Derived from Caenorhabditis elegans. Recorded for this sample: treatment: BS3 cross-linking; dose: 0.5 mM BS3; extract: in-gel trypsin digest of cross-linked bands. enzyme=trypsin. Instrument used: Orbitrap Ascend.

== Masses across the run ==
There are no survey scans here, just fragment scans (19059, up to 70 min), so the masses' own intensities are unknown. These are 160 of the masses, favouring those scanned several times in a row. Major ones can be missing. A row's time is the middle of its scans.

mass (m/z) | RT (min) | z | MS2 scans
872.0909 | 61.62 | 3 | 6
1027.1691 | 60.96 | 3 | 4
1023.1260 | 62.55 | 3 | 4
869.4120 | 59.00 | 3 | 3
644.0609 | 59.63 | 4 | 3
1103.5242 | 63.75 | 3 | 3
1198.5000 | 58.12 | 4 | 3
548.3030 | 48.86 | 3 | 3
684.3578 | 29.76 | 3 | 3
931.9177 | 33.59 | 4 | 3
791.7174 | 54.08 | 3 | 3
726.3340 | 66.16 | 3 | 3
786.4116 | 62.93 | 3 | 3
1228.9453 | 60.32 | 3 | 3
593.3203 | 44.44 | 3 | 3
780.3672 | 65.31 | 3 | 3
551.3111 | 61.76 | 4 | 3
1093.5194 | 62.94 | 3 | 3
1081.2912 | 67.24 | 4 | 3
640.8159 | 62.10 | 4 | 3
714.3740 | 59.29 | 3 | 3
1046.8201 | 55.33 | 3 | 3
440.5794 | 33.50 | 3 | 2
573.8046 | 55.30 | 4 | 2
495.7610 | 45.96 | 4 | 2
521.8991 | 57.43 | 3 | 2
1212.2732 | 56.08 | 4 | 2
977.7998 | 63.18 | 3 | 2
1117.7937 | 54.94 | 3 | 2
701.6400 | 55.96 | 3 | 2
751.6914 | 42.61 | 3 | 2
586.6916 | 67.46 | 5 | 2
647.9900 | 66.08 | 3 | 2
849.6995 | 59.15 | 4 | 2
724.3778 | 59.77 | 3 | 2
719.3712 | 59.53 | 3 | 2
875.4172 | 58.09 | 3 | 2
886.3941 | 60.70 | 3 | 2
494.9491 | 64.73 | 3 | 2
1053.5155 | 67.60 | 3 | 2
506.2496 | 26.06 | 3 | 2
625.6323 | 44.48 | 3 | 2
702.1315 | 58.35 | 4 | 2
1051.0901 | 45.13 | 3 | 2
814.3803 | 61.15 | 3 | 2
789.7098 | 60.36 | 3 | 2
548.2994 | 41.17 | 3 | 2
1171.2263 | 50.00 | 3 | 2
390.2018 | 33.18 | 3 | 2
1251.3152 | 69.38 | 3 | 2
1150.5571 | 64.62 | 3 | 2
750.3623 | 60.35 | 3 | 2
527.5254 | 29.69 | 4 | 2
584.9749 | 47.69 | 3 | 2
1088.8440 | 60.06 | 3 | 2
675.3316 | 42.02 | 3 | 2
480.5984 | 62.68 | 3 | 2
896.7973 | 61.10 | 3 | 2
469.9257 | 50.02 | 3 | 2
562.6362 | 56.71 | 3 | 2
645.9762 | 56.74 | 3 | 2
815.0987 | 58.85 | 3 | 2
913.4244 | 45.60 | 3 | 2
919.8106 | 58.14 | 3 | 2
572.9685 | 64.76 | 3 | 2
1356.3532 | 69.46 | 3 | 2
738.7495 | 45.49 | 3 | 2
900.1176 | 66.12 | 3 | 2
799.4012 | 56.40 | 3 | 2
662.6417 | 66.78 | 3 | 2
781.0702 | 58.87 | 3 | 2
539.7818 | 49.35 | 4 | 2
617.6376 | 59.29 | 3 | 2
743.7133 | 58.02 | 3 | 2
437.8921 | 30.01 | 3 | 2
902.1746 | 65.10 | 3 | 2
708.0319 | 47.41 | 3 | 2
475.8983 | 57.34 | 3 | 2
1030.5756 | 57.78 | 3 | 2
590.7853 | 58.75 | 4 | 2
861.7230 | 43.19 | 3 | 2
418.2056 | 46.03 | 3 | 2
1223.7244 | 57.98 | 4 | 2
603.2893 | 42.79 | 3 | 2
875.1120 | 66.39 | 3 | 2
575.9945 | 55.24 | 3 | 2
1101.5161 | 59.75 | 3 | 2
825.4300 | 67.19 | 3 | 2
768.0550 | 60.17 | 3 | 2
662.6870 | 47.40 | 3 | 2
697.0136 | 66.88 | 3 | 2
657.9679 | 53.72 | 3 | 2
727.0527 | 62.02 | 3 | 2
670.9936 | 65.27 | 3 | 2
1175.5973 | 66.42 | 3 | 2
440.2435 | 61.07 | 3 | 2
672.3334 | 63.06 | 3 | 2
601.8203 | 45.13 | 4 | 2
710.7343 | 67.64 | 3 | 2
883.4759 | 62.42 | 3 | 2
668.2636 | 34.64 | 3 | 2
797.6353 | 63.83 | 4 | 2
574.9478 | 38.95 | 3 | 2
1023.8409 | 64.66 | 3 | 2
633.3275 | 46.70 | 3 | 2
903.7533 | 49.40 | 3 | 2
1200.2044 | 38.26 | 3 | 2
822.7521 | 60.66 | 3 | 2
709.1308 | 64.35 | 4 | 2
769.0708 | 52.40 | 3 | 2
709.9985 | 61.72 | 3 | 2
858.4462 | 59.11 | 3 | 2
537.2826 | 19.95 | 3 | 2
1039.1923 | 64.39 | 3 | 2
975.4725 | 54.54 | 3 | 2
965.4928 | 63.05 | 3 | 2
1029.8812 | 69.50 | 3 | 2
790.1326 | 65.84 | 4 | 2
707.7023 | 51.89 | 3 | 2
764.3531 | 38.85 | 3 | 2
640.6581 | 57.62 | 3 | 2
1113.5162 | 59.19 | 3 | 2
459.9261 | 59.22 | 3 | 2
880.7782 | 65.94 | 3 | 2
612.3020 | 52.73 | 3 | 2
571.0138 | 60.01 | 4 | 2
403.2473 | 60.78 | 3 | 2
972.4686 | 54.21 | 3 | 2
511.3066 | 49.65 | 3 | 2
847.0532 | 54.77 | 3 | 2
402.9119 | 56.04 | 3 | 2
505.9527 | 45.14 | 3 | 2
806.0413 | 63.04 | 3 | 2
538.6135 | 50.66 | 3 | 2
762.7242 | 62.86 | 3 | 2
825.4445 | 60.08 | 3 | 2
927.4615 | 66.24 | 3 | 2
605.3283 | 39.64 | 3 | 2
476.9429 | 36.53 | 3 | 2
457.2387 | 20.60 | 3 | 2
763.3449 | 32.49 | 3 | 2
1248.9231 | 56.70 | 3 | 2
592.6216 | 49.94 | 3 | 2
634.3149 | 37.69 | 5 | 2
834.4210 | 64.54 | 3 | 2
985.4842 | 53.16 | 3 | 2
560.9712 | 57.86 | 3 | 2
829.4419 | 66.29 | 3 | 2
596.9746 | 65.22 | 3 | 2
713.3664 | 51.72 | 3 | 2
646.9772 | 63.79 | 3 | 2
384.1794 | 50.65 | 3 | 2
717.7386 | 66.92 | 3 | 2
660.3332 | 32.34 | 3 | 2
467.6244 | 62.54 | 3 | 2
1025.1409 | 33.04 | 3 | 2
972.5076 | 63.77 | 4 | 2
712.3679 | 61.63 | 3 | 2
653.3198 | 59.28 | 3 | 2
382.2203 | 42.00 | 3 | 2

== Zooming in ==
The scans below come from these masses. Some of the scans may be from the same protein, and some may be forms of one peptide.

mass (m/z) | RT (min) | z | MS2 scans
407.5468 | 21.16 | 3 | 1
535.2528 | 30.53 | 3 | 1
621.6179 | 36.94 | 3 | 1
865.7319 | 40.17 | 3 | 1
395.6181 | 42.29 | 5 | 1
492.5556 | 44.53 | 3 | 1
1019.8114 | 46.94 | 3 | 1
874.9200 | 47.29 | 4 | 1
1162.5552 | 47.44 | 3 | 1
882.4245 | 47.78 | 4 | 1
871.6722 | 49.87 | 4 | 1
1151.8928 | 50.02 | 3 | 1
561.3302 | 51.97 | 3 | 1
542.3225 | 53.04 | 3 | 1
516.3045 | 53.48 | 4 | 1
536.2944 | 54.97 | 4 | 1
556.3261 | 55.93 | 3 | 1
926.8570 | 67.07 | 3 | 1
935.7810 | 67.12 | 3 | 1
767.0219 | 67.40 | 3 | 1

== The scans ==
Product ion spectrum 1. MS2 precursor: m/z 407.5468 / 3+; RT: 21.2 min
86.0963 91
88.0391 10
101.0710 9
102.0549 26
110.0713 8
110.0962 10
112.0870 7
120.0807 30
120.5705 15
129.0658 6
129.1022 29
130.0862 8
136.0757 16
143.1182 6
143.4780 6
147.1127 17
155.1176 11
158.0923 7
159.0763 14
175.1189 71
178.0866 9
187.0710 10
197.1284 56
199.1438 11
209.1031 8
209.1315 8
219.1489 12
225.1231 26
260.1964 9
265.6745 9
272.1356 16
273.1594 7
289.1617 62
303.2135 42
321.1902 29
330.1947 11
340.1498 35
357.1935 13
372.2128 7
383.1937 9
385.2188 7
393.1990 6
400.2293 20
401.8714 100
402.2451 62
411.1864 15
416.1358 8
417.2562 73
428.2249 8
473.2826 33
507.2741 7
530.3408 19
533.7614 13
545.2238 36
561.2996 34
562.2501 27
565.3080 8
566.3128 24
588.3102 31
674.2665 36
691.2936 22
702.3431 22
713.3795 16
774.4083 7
Candidate sequences:
1. [+26.0157]-KYEDEINKR (90%)
Annotation: Imm-L/I (86.10), Imm-D (88.04), Imm-E (102.05), Imm-R-NH3 (112.09), Imm-Y (136.08), b1 (155.12), y1-NH3 (158.09), y1 (175.12), y3^2 (209.13), y4^2 (265.67), y2 (303.21), y5-H2O^2 (321.19), y5^2 (330.19), y3-NH3 (400.23), parent-NH3^3 (401.87), y3 (417.26), y4 (530.34), y8^2 (533.76), b4-NH3 (545.22), b4 (562.25), b5-NH3 (674.27), b5 (691.29), y6 (774.41)

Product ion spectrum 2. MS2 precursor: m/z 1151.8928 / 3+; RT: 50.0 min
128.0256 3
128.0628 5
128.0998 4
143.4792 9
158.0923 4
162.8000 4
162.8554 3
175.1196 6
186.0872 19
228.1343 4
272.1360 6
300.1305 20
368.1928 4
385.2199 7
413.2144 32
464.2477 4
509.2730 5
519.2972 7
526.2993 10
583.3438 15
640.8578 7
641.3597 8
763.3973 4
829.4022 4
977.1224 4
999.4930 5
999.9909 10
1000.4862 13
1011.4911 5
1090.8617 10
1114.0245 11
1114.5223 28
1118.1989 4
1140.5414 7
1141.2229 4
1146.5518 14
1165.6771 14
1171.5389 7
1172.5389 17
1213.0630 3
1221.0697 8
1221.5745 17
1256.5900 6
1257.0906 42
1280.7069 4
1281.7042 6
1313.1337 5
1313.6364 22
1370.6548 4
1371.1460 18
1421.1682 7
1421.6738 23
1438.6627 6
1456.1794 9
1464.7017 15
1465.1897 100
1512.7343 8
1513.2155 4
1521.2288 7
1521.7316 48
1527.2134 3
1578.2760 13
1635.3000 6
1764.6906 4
Candidate sequences:
1. NANLISTDIAVDNDVNMEEDDKPGPSRPATVR (99%)
Annotation: a2 (158.09), y1 (175.12), b2 (186.09), a3 (272.14), b3 (300.13), y7-NH3^2 (385.22), b4 (413.21), b5-NH3 (509.27), y10^2 (519.30), b5 (526.30), y11^2 (583.34), y12^2 (640.86), y12^2 isotope (641.36), b8 (829.40), y18^2 (999.49), y18^2 isotope (999.99), y18^2 2nd isotope (1000.49), y20^2 (1114.02), y11 (1165.68), y21^2 (1171.54), y22^2 (1221.07), y22^2 isotope (1221.57), y23^2 (1256.59), y12 (1280.71), y12 isotope (1281.70), y24^2 (1313.13), y25^2 (1370.65), y26^2 (1421.17), y26^2 isotope (1421.67), b27^2 (1456.18), y28^2 (1521.23)

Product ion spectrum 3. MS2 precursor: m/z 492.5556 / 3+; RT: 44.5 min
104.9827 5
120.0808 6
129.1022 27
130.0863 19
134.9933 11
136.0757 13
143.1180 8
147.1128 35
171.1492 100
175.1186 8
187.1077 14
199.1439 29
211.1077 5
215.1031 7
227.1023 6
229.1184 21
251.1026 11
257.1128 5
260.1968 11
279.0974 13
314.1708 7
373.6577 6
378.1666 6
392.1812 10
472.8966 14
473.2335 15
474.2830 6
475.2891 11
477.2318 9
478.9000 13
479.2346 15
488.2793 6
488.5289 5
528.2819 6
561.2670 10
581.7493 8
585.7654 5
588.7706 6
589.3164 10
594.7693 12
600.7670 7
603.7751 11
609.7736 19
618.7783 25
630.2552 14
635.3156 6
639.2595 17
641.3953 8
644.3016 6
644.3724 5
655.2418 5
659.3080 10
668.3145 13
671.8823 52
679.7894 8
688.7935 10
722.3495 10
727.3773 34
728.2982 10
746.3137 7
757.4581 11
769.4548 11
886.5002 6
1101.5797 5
Candidate sequences: none found

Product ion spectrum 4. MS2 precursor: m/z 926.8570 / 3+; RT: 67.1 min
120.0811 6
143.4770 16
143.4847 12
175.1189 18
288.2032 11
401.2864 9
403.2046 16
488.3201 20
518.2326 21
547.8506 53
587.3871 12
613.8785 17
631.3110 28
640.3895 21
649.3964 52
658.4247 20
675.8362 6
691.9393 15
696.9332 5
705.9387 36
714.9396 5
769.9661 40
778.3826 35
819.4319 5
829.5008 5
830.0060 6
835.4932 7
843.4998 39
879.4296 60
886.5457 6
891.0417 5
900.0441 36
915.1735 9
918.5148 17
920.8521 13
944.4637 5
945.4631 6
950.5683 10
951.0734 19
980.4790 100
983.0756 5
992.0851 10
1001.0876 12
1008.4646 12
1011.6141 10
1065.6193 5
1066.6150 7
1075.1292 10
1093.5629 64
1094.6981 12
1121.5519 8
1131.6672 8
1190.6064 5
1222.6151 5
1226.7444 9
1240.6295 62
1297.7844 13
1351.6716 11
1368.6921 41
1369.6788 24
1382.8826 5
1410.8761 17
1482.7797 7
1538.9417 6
Candidate sequences: no reliable match

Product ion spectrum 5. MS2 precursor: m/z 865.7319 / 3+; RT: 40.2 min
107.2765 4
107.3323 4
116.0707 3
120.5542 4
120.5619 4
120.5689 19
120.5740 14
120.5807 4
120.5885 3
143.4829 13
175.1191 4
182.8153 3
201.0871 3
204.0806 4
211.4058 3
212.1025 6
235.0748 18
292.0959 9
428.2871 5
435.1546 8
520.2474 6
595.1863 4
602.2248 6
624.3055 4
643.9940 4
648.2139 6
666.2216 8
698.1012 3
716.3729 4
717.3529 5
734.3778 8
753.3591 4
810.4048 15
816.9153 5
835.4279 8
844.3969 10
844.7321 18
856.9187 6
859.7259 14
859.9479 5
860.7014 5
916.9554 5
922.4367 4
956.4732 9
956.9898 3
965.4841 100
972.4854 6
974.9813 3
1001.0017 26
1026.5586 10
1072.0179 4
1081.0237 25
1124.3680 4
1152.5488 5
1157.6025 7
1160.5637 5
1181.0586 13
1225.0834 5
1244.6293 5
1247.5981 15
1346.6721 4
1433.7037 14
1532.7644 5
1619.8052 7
Candidate sequences:
1. M[+15.9949]SGE[+14.0157]C[+57.0215]APNVSVSVSTSHTTISGGGSR (90%)
Annotation: y1 (175.12), int. GE[+14.0157] (201.09), int. PN (212.10), b2 (235.07), b3 (292.10), b4 (435.15), y6 (520.25), b5 (595.19), b6-CH4SO (602.22), y13^2 (624.31), b6-H2O (648.21), b6 (666.22), y8-H2O (716.37), y15^2 (717.35), y8 (734.38), y17^2 (810.40), y9 (835.43), parent-CH4SO^3 (844.40), parent-CH4SO^3 isotope (844.73), parent-H2O^3 (859.73), y19^2 (916.96), y20-H2O^2 (956.47), y20^2 (965.48), y10 (972.49), y21^2 (1001.00), y22-H2O^2 (1072.02), y22^2 (1081.02), y23^2 (1152.55), y12 (1160.56), y24^2 (1181.06), y13 (1247.60), y14 (1346.67), y15 (1433.70), y16 (1532.76), y17 (1619.81)

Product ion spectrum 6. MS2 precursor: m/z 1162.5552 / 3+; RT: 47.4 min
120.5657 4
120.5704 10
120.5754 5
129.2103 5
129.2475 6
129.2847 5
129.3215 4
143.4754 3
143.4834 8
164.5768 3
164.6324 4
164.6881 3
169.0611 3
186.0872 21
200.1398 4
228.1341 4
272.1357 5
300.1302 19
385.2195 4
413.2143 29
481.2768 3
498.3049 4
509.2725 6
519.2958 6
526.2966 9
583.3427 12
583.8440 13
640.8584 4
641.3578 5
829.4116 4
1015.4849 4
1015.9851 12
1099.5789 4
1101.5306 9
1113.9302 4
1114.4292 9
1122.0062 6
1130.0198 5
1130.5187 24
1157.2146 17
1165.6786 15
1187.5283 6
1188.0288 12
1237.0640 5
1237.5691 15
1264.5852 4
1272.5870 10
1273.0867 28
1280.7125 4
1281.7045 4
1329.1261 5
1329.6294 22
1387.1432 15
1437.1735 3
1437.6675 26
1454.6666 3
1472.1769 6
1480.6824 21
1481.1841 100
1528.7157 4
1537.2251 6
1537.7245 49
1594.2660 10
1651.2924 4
Candidate sequences:
1. NANLISTDIAVDNDVNM[+31.9898]EEDDKPGPSRPATVR (35%)
Annotation: b2-NH3 (169.06), b2 (186.09), a3 (272.14), b3 (300.13), y7-NH3^2 (385.22), b4 (413.21), a5 (498.30), b5-NH3 (509.27), y10^2 (519.30), b5 (526.30), y11^2 (583.34), y11^2 isotope (583.84), y12^2 (640.86), y12^2 isotope (641.36), b8 (829.41), y18^2 (1015.48), y20^2 (1130.02), y11 (1165.68), y21^2 (1187.53), y21^2 isotope (1188.03), y22^2 (1237.06), y23^2 (1272.59), y23^2 isotope (1273.09), y12 (1280.71), y24^2 (1329.13), y26^2 (1437.17), b27^2 (1472.18), y27^2 (1480.68), y28-NH3^2 (1528.72), y28^2 (1537.23)

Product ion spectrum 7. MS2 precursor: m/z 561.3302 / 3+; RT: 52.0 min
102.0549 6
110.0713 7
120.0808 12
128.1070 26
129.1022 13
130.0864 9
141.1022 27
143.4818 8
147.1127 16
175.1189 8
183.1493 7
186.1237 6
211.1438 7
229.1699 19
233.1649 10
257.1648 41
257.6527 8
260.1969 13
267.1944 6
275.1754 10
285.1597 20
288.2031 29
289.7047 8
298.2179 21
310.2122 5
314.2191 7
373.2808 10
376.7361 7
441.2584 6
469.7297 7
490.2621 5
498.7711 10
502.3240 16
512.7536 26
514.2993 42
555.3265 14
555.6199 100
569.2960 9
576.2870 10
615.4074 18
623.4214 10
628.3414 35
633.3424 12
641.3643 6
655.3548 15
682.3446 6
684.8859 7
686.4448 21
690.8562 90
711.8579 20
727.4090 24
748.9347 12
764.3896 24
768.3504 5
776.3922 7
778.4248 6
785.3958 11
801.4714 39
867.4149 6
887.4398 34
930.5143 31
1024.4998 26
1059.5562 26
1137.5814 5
Candidate sequences:
1. K[+57.0215]KPLVEEDALEILK (45%)
2. [+57.0215]-KKPLVEEDALEILK (40%)
The peaks do not settle the modification site.
Annotation under the best match: Imm-E (102.05), y1-H2O (129.10), y1-NH3 (130.09), y1 (147.11), y2 (260.20), int. PLV (310.21), b2 (314.22), y3 (373.28), b6^2 (376.74), b7^2 (441.26), b8-NH3^2 (490.26), b8^2 (498.77), y4 (502.32), parent-H2O^3 (555.33), y5 (615.41), b5 (623.42), b11^2 (655.35), y12^2 (684.89), y6 (686.44), y13^2 (748.93), y7 (801.47), y8 (930.51), y9 (1059.56)

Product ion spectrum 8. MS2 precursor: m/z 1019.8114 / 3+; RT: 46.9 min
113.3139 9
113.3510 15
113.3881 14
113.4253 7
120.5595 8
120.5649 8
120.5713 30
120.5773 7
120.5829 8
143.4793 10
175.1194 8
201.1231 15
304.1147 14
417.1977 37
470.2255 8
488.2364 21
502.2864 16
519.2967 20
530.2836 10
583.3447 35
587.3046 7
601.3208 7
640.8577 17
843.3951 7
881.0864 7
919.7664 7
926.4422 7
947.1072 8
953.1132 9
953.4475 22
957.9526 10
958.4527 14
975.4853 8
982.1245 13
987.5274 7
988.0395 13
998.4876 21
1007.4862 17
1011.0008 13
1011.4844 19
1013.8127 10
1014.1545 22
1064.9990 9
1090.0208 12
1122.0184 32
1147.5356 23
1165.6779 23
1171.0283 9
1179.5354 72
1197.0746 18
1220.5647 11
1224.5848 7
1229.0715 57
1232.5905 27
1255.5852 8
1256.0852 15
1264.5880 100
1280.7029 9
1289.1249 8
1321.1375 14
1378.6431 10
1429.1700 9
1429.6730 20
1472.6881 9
Relative to scan 2, the neutral mass is about 396.24 Da lighter. The peaks in common include scan 2's y1, y10^2, y11, y11^2, y12 and y12^2.
Candidate sequences:
1. ISTDIAVDNDVNM[+15.9949]EEDDKPGPSRPATVR (90%)
Annotation: y1 (175.12), b2 (201.12), int. STD (304.11), b4 (417.20), a5 (502.29), y10^2 (519.30), b5 (530.28), y11^2 (583.34), b6 (601.32), y12^2 (640.86), y26^3 (953.11), y26^3 isotope (953.45), y17^2 (957.95), y17^2 isotope (958.45), y18-CH4SO^2 (975.49), y27^3 (982.12), y18-H2O^2 (998.49), y18^2 (1007.49), parent-H2O^3 (1013.81), parent-NH3^3 (1014.15), y19^2 (1065.00), y20-CH4SO^2 (1090.02), y20^2 (1122.02), y21-CH4SO^2 (1147.54), y11 (1165.68), y21^2 (1179.54), y22-CH4SO^2 (1197.07), y22-NH3^2 (1220.56), y22^2 (1229.07), y23-CH4SO^2 (1232.59), y23-H2O^2 (1255.59), y23-NH3^2 (1256.09), y23^2 (1264.59), y12 (1280.70), y24-CH4SO^2 (1289.12), y24^2 (1321.14), y25^2 (1378.64), y26^2 (1429.17), y26^2 isotope (1429.67), y27^2 (1472.69)

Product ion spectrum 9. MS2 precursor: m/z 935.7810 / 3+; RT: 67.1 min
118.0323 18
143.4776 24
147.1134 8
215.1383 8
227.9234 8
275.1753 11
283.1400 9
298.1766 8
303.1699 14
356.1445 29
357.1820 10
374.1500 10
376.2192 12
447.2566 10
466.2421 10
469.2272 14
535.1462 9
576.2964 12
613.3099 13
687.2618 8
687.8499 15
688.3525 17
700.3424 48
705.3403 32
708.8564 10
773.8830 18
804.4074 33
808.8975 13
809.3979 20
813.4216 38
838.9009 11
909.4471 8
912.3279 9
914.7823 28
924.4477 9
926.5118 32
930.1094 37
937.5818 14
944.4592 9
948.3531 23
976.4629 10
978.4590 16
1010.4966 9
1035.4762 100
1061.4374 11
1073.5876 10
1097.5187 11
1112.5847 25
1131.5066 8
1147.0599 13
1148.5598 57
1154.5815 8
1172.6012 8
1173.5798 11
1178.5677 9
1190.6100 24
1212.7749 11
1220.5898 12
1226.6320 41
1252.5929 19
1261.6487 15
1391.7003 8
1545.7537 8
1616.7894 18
Candidate sequences: unknown

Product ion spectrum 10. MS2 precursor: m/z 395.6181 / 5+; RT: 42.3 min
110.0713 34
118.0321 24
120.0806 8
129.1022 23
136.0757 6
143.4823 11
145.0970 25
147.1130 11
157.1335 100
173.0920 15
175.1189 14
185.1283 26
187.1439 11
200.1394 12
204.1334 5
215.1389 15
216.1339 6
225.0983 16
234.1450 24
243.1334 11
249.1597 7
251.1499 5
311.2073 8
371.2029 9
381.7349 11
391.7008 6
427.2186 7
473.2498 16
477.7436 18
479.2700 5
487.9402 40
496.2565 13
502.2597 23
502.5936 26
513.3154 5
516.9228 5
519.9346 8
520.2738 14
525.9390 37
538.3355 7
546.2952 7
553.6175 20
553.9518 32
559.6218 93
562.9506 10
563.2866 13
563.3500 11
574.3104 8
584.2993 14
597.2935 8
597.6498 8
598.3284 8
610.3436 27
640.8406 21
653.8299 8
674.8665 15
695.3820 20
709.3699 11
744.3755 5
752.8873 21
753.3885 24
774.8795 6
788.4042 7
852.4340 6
Candidate sequences:
1. LALTASHINQMVPNIHSK (75%)
Annotation: Imm-H (110.07), y1-H2O (129.10), int. TA-CO (145.10), y1 (147.11), a2 (157.13), int. TA (173.09), b2 (185.13), int. LT-CO (187.14), int. LT (215.14), y2-H2O (216.13), int. SH (225.10), y2 (234.15), int. HI (251.15), y3 (371.20), y12^3 (473.25), y13^3 (502.26), y13^3 isotope (502.59), y14^3 (525.94), y15^3 (559.62), y10^2 (584.30), y5 (598.33), y11^2 (640.84), y6 (695.38), y12^2 (709.37), y13-NH3^2 (744.38), y13^2 (752.89), y13^2 isotope (753.39), y14^2 (788.40)

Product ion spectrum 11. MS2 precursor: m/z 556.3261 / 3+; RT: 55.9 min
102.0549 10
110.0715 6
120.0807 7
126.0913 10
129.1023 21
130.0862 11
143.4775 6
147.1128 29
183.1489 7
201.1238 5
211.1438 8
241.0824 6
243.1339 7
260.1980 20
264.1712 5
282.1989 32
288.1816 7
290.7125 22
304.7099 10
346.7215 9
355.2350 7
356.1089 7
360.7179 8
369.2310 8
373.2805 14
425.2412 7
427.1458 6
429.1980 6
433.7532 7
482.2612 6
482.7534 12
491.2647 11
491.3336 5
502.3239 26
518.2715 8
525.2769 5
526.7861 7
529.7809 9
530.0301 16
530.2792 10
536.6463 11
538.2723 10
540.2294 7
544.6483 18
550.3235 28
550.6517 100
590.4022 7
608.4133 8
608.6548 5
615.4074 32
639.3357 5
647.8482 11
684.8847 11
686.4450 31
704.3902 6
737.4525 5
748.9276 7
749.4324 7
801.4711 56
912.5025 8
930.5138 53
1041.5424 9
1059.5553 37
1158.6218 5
Candidate sequences:
1. [+42.0106]-KKPLVEEDALEILK (80%)
2. K[+42.0106]KPLVEEDALEILK (5%)
The peaks do not settle the modification site.
Annotation under the best match: Imm-E (102.05), y1-H2O (129.10), y1-NH3 (130.09), y1 (147.11), int. PL-CO (183.15), int. PL (211.14), int. LE (243.13), y2 (260.20), b5^2 (304.71), b6-NH3^2 (360.72), b6^2 (369.23), y3 (373.28), b7-NH3^2 (425.24), int. EDAL (429.20), b7^2 (433.75), b8-H2O^2 (482.26), b8-NH3^2 (482.75), b8^2 (491.26), b4-H2O (491.33), y4 (502.32), b9-NH3^2 (518.27), b9^2 (526.79), y9^2 (530.28), parent-H2O^3 (550.32), parent-NH3^3 (550.65), b5-H2O (590.40), b5 (608.41), y5 (615.41), b11-NH3^2 (639.34), b11^2 (647.85), y12^2 (684.88), y6 (686.45), b12^2 (704.39), b6 (737.45), y13^2 (748.93), y13^2 isotope (749.43), y7 (801.47), y8-H2O (912.50), y8 (930.51), y9-H2O (1041.54), y9 (1059.56), y10 (1158.62)

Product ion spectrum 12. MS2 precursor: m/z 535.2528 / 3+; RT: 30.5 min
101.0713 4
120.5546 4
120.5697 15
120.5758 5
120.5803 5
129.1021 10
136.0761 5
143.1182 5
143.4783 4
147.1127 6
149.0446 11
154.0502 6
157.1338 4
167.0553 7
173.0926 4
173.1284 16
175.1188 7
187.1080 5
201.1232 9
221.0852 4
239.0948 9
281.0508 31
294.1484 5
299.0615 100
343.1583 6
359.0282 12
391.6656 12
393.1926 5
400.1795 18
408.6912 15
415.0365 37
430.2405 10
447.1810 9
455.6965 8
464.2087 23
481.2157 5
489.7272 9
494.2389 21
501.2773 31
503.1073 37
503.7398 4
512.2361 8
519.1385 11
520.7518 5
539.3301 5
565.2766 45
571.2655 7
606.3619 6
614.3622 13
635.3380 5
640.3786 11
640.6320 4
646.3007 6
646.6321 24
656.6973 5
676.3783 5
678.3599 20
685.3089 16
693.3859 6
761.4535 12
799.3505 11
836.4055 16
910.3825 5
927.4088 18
Candidate sequences: unknown

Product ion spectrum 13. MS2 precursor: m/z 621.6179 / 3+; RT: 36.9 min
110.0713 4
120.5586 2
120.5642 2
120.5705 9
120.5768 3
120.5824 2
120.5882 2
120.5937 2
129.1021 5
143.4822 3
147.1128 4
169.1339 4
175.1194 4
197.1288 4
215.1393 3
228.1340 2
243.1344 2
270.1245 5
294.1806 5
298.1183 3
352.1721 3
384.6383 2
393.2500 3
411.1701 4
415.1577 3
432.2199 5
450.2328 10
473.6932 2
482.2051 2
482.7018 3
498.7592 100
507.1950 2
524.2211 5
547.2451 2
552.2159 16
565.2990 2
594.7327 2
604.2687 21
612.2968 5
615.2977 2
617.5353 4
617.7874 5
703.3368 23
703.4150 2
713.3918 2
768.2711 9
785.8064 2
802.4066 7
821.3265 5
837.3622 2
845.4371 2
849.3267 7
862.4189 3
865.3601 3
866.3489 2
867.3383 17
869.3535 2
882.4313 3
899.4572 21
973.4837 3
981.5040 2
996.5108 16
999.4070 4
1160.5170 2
Candidate sequences:
1. NDNAHWEPPVVGDQER (75%)
Annotation: Imm-H (110.07), int. PV-CO (169.13), y1 (175.12), int. PV (197.13), int. PPV (294.18), y6^2 (352.17), int. PPVV (393.25), b4 (415.16), y3 (432.22), y8^2 (450.23), b8-H2O^2 (473.69), b8^2 (482.70), y9^2 (498.76), a5 (524.22), y4 (547.25), b5 (552.22), int. PPVVGD (565.30), y5 (604.27), y6 (703.34), y7 (802.41), b7-H2O (849.33), b7 (867.34), y8-NH3 (882.43), y8 (899.46), y9 (996.51), b10 (1160.52)

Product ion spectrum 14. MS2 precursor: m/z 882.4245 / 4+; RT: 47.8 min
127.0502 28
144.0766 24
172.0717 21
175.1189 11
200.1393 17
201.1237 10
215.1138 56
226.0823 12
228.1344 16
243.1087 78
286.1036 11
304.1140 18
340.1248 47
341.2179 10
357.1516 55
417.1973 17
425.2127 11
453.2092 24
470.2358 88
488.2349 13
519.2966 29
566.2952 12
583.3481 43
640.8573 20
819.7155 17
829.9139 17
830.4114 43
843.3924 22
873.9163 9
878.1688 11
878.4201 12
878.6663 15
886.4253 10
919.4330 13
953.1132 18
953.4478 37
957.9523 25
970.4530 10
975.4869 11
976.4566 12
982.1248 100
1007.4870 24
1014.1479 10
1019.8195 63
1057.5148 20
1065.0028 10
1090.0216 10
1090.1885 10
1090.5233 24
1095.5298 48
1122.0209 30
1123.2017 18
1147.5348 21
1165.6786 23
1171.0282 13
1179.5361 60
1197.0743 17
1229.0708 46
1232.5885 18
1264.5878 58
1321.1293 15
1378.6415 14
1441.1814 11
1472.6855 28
Candidate sequences:
1. [+57.0215]-NANLISTDIAVDNDVNM[+15.9949]EEDDKPGPSRPATVR (40%)
Annotation: a1 (144.08), b1 (172.07), y1 (175.12), int. NL-CO (200.14), int. IS (201.12), a2 (215.11), b2-NH3 (226.08), int. NL (228.13), b2 (243.11), int. STD-H2O (286.10), int. STD (304.11), b3-NH3 (340.12), int. NLI (341.22), b3 (357.15), int. ISTD (417.20), b4-NH3 (453.21), b4 (470.24), y10^2 (519.30), b5-NH3 (566.30), y11^2 (583.35), y12^2 (640.86), y22^3 (819.72), y23^3 (843.39), parent-NH3^4 (878.17), parent-NH3^4 isotope (878.42), parent-NH3^4 2nd isotope (878.67), b8 (886.43), y25^3 (919.43), y26^3 (953.11), y26^3 isotope (953.45), y17^2 (957.95), y18-CH4SO^2 (975.49), y27^3 (982.12), y18^2 (1007.49), y28^3 (1019.82), y29^3 (1057.51), y19^2 (1065.00), y20-CH4SO^2 (1090.02), y20-CH4SO^2 isotope (1090.52), y30^3 (1095.53), y20^2 (1122.02), y21-CH4SO^2 (1147.53), y11 (1165.68), y21-NH3^2 (1171.03), y21^2 (1179.54), y22-CH4SO^2 (1197.07), y22^2 (1229.07), y23-CH4SO^2 (1232.59), y23^2 (1264.59), y24^2 (1321.13), y25^2 (1378.64), y27^2 (1472.69)

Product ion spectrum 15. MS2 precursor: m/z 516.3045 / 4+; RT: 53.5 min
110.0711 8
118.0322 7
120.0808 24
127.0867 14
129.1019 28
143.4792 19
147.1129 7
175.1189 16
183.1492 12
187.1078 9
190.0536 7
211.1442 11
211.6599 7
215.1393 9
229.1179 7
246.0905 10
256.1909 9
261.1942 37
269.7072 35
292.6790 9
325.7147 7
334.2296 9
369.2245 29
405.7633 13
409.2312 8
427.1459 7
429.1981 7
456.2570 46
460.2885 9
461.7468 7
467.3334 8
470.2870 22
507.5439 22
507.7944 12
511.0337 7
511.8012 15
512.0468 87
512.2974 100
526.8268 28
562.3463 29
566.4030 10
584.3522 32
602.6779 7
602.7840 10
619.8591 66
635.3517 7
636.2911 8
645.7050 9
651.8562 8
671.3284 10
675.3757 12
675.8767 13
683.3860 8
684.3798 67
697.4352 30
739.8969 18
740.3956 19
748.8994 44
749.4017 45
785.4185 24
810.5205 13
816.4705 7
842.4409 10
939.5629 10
Candidate sequences:
1. KKPLVEEDALEILKSPPR (99%)
Annotation: b2^2 (129.10), y1 (175.12), int. PL-CO (183.15), int. PL (211.14), int. VE (229.12), y5^2 (292.68), y3 (369.22), y7^2 (405.76), int. EDAL (429.20), y4 (456.26), b8-NH3^2 (461.75), b4 (467.33), y8^2 (470.29), parent-H2O^4 (511.80), parent-NH3^4 (512.05), parent-NH3^4 isotope (512.30), y9^2 (526.83), y10^2 (562.35), b5 (566.40), y5 (584.35), y16^3 (602.68), y11^2 (619.86), y12-H2O^2 (675.38), y12-H2O^2 isotope (675.88), b12^2 (683.39), y12^2 (684.38), y6 (697.44), y13-H2O^2 (739.90), y13-NH3^2 (740.40), y13^2 (748.90), y13^2 isotope (749.40), y7 (810.52), y8 (939.56)

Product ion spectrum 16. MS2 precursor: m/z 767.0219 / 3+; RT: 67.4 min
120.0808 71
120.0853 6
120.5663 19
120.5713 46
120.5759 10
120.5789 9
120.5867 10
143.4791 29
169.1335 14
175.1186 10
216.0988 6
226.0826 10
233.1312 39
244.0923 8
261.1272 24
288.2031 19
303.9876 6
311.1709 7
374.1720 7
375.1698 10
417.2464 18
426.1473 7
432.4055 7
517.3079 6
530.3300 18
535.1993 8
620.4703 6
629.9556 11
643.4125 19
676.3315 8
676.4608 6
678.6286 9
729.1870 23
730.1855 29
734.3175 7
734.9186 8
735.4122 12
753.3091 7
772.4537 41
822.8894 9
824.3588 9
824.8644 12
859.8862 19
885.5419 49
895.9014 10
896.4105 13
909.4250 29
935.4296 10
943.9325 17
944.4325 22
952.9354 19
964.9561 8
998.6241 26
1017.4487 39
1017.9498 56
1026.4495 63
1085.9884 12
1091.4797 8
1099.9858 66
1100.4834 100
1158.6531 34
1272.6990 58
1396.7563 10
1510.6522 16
Candidate sequences: no peptide assigned

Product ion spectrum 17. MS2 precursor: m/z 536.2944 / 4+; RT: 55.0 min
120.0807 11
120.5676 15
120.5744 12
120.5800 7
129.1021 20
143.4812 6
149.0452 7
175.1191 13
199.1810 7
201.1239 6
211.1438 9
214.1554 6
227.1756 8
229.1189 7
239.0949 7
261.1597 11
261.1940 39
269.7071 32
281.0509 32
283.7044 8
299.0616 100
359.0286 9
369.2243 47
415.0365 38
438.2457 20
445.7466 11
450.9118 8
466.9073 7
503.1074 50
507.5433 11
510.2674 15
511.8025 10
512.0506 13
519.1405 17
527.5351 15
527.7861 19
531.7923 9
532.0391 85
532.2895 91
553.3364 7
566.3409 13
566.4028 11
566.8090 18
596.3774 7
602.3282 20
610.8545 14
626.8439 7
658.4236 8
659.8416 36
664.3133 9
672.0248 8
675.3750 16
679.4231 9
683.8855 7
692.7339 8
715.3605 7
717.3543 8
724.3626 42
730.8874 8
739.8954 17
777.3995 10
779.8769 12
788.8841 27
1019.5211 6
Relative to scan 15, this peptide measures about 79.96 Da heavier. The peaks in common include that scan's b2^2, b5, y1 and y3. Shifted by that mass, divided by the ion's charge: that scan's y5 to 664.31, y6 to 777.40, y7^2 to 445.75, y8 to 1019.52, y8^2 to 510.27.
Candidate sequences:
1. KKPLVEEDALEILKS[+79.9663]PPR (99%)
Annotation: b2^2 (129.10), y1 (175.12), int. IL-CO (199.18), int. VE-CO (201.12), int. PL (211.14), int. IL (227.18), int. VE (229.12), b5^2 (283.70), y3 (369.22), y4-H3PO4 (438.25), y7^2 (445.75), y8^2 (510.27), parent-H3PO4^4 (511.80), parent-H3PO4^4 isotope (512.05), parent-H2O^4 (531.79), parent-NH3^4 (532.04), parent-NH3^4 isotope (532.29), y10-H3PO4^2 (553.34), y5-H3PO4 (566.34), b5 (566.40), y9^2 (566.81), y10^2 (602.33), y11-H3PO4^2 (610.85), b11^2 (626.84), y11^2 (659.84), y5 (664.31), y17^3 (672.02), y12-H3PO4^2 (675.38), y6-H3PO4 (679.42), y12-H2O^2 (715.36), y12^2 (724.36), y13-H3PO4^2 (739.90), y6 (777.40), y13-H2O^2 (779.88), y13^2 (788.88), y8 (1019.52)

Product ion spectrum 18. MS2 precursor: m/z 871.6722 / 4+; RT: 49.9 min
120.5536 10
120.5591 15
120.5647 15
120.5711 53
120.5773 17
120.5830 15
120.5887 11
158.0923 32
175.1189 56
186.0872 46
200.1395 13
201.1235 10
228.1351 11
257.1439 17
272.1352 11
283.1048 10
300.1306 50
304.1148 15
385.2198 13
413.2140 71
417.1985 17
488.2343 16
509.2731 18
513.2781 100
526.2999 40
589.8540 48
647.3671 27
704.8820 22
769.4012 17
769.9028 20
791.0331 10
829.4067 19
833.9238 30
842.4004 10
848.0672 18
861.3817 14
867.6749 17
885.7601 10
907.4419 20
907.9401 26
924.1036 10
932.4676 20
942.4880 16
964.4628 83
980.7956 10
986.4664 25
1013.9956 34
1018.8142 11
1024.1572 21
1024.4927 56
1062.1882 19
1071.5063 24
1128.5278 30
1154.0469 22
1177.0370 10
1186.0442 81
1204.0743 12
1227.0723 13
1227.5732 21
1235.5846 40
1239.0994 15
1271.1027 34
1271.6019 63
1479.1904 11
Candidate sequences:
1. NANLISTDIAVDNDVNM[+15.9949]EEDDKPGPSR[+14.0157]PATVR (10%)
2. NANLISTDIAVDNDVNM[+15.9949]EE[+14.0157]DDKPGPSRPATVR (10%)
3. NANLISTDIAVDNDVNM[+15.9949]EED[+14.0157]DKPGPSRPATVR (5%)
4. NANLISTDIAVDNDVNM[+15.9949]EEDD[+14.0157]KPGPSRPATVR (5%)
The peaks do not settle the modification site.
Annotation under the best match: a2 (158.09), y1 (175.12), b2 (186.09), a3 (272.14), b3-NH3 (283.10), b3 (300.13), int. STD (304.11), a4 (385.22), b4 (413.21), int. ISTD (417.20), b5-NH3 (509.27), b5 (526.30), y14^2 (769.90), b8 (829.41), y23^3 (848.07), y24^3 (885.76), y16^2 (907.94), y25^3 (924.10), b9 (942.49), y28^3 (1024.49), y29^3 (1062.19), y22-H2O^2 (1227.07), y22-NH3^2 (1227.57), y23^2 (1271.60)

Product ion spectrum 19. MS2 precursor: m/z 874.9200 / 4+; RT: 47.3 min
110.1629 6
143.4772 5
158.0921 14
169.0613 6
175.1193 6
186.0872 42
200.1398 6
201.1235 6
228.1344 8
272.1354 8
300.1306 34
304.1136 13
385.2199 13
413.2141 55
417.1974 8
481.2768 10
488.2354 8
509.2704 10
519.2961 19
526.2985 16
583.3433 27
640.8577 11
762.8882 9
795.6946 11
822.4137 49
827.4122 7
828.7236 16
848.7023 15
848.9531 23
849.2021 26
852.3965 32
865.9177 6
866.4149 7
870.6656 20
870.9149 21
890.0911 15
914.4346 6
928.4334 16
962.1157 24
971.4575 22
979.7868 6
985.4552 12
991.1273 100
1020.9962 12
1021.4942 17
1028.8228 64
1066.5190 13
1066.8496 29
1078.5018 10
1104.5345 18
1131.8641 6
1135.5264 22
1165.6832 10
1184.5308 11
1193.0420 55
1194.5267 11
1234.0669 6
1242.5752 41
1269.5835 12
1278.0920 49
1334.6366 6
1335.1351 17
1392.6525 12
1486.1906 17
Candidate sequences: no peptide assigned

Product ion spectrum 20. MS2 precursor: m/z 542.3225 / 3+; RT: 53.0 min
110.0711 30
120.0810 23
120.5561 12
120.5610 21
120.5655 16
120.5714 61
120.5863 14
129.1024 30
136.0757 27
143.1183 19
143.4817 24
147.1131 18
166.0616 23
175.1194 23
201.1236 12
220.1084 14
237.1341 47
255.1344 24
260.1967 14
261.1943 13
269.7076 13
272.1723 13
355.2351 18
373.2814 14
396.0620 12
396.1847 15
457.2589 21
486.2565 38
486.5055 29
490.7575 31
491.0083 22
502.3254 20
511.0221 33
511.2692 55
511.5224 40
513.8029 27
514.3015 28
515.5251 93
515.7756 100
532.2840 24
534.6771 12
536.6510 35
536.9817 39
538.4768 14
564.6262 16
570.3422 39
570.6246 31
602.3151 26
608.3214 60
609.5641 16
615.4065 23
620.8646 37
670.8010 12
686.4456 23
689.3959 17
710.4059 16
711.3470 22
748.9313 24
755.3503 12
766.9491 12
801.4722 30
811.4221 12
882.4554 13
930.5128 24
Compared with scan 15, the neutral mass is about 437.24 Da lighter. The peaks in common include that scan's b2^2. Shifted by that mass: that scan's y5 to 147.11 (y1 here), y6 to 260.20 (y2 here), y7 to 373.28 (y3 here), y8 to 502.33 (y4 here).
Candidate sequences:
1. KKPLVEEDALEILK (99%)
Annotation: b2^2 (129.10), y1 (147.11), y2 (260.20), y3 (373.28), y4 (502.33), parent-NH3^3 (536.65), parent-NH3^3 isotope (536.98), y5 (615.41), y6 (686.45), y13^2 (748.93), y7 (801.47), y8 (930.51)

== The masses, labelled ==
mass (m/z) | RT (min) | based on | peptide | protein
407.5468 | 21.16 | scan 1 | [+26.0157]-KYEDEINKR | KRT1 of Homo sapiens (or a close relative), a contaminant
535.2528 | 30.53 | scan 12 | not assigned | -
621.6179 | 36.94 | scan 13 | NDNAHWEPPVVGDQER (uncertain) | -
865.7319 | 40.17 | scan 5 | M[+15.9949]SGE[+14.0157]C[+57.0215]APNVSVSVSTSHTTISGGGSR | KRT1 of Homo sapiens (or a close relative), a contaminant
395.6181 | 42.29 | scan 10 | LALTASHINQMVPNIHSK (uncertain) | -
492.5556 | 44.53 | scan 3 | not assigned | -
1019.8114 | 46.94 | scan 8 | ISTDIAVDNDVNM[+15.9949]EEDDKPGPSRPATVR | capg-1
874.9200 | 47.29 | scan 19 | not assigned | -
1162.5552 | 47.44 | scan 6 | NANLISTDIAVDNDVNM[+31.9898]EEDDKPGPSRPATVR (only a guess) | capg-1, if the peptide is right
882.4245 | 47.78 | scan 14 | [+57.0215]-NANLISTDIAVDNDVNM[+15.9949]EEDDKPGPSRPATVR (only a guess) | capg-1, if the peptide is right
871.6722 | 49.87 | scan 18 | NANLISTDIAVDNDVNM[+15.9949]EEDDKPGPSR[+14.0157]PATVR (only a guess) | capg-1, if the peptide is right
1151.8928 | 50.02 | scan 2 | NANLISTDIAVDNDVNMEEDDKPGPSRPATVR | capg-1
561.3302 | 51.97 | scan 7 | K[+57.0215]KPLVEEDALEILK (site uncertain) | capg-1
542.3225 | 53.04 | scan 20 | KKPLVEEDALEILK | capg-1
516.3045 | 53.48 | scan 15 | KKPLVEEDALEILKSPPR | capg-1
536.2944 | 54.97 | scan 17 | KKPLVEEDALEILKS[+79.9663]PPR | capg-1
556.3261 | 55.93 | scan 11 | [+42.0106]-KKPLVEEDALEILK (site uncertain) | capg-1
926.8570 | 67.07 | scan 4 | not assigned | -
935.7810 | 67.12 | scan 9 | not assigned | -
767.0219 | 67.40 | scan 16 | not assigned | -

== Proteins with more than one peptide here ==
- Scans 1 and 5: 2 peptides of Keratin, type II cytoskeletal 1 (KRT1, P04264, Homo sapiens), a common contaminant. These scans cover residues 269-277 and 493-518 of its 644 residues.
- Scans 2, 7, 8, 11, 15, 17 and 20: 4 peptides of Condensin complex subunit capg-1 (capg-1, G5EFJ4). These scans cover residues 1055-1086 and 1101-1118 of its 1153 residues. Scans 6, 14 and 18 may belong here too.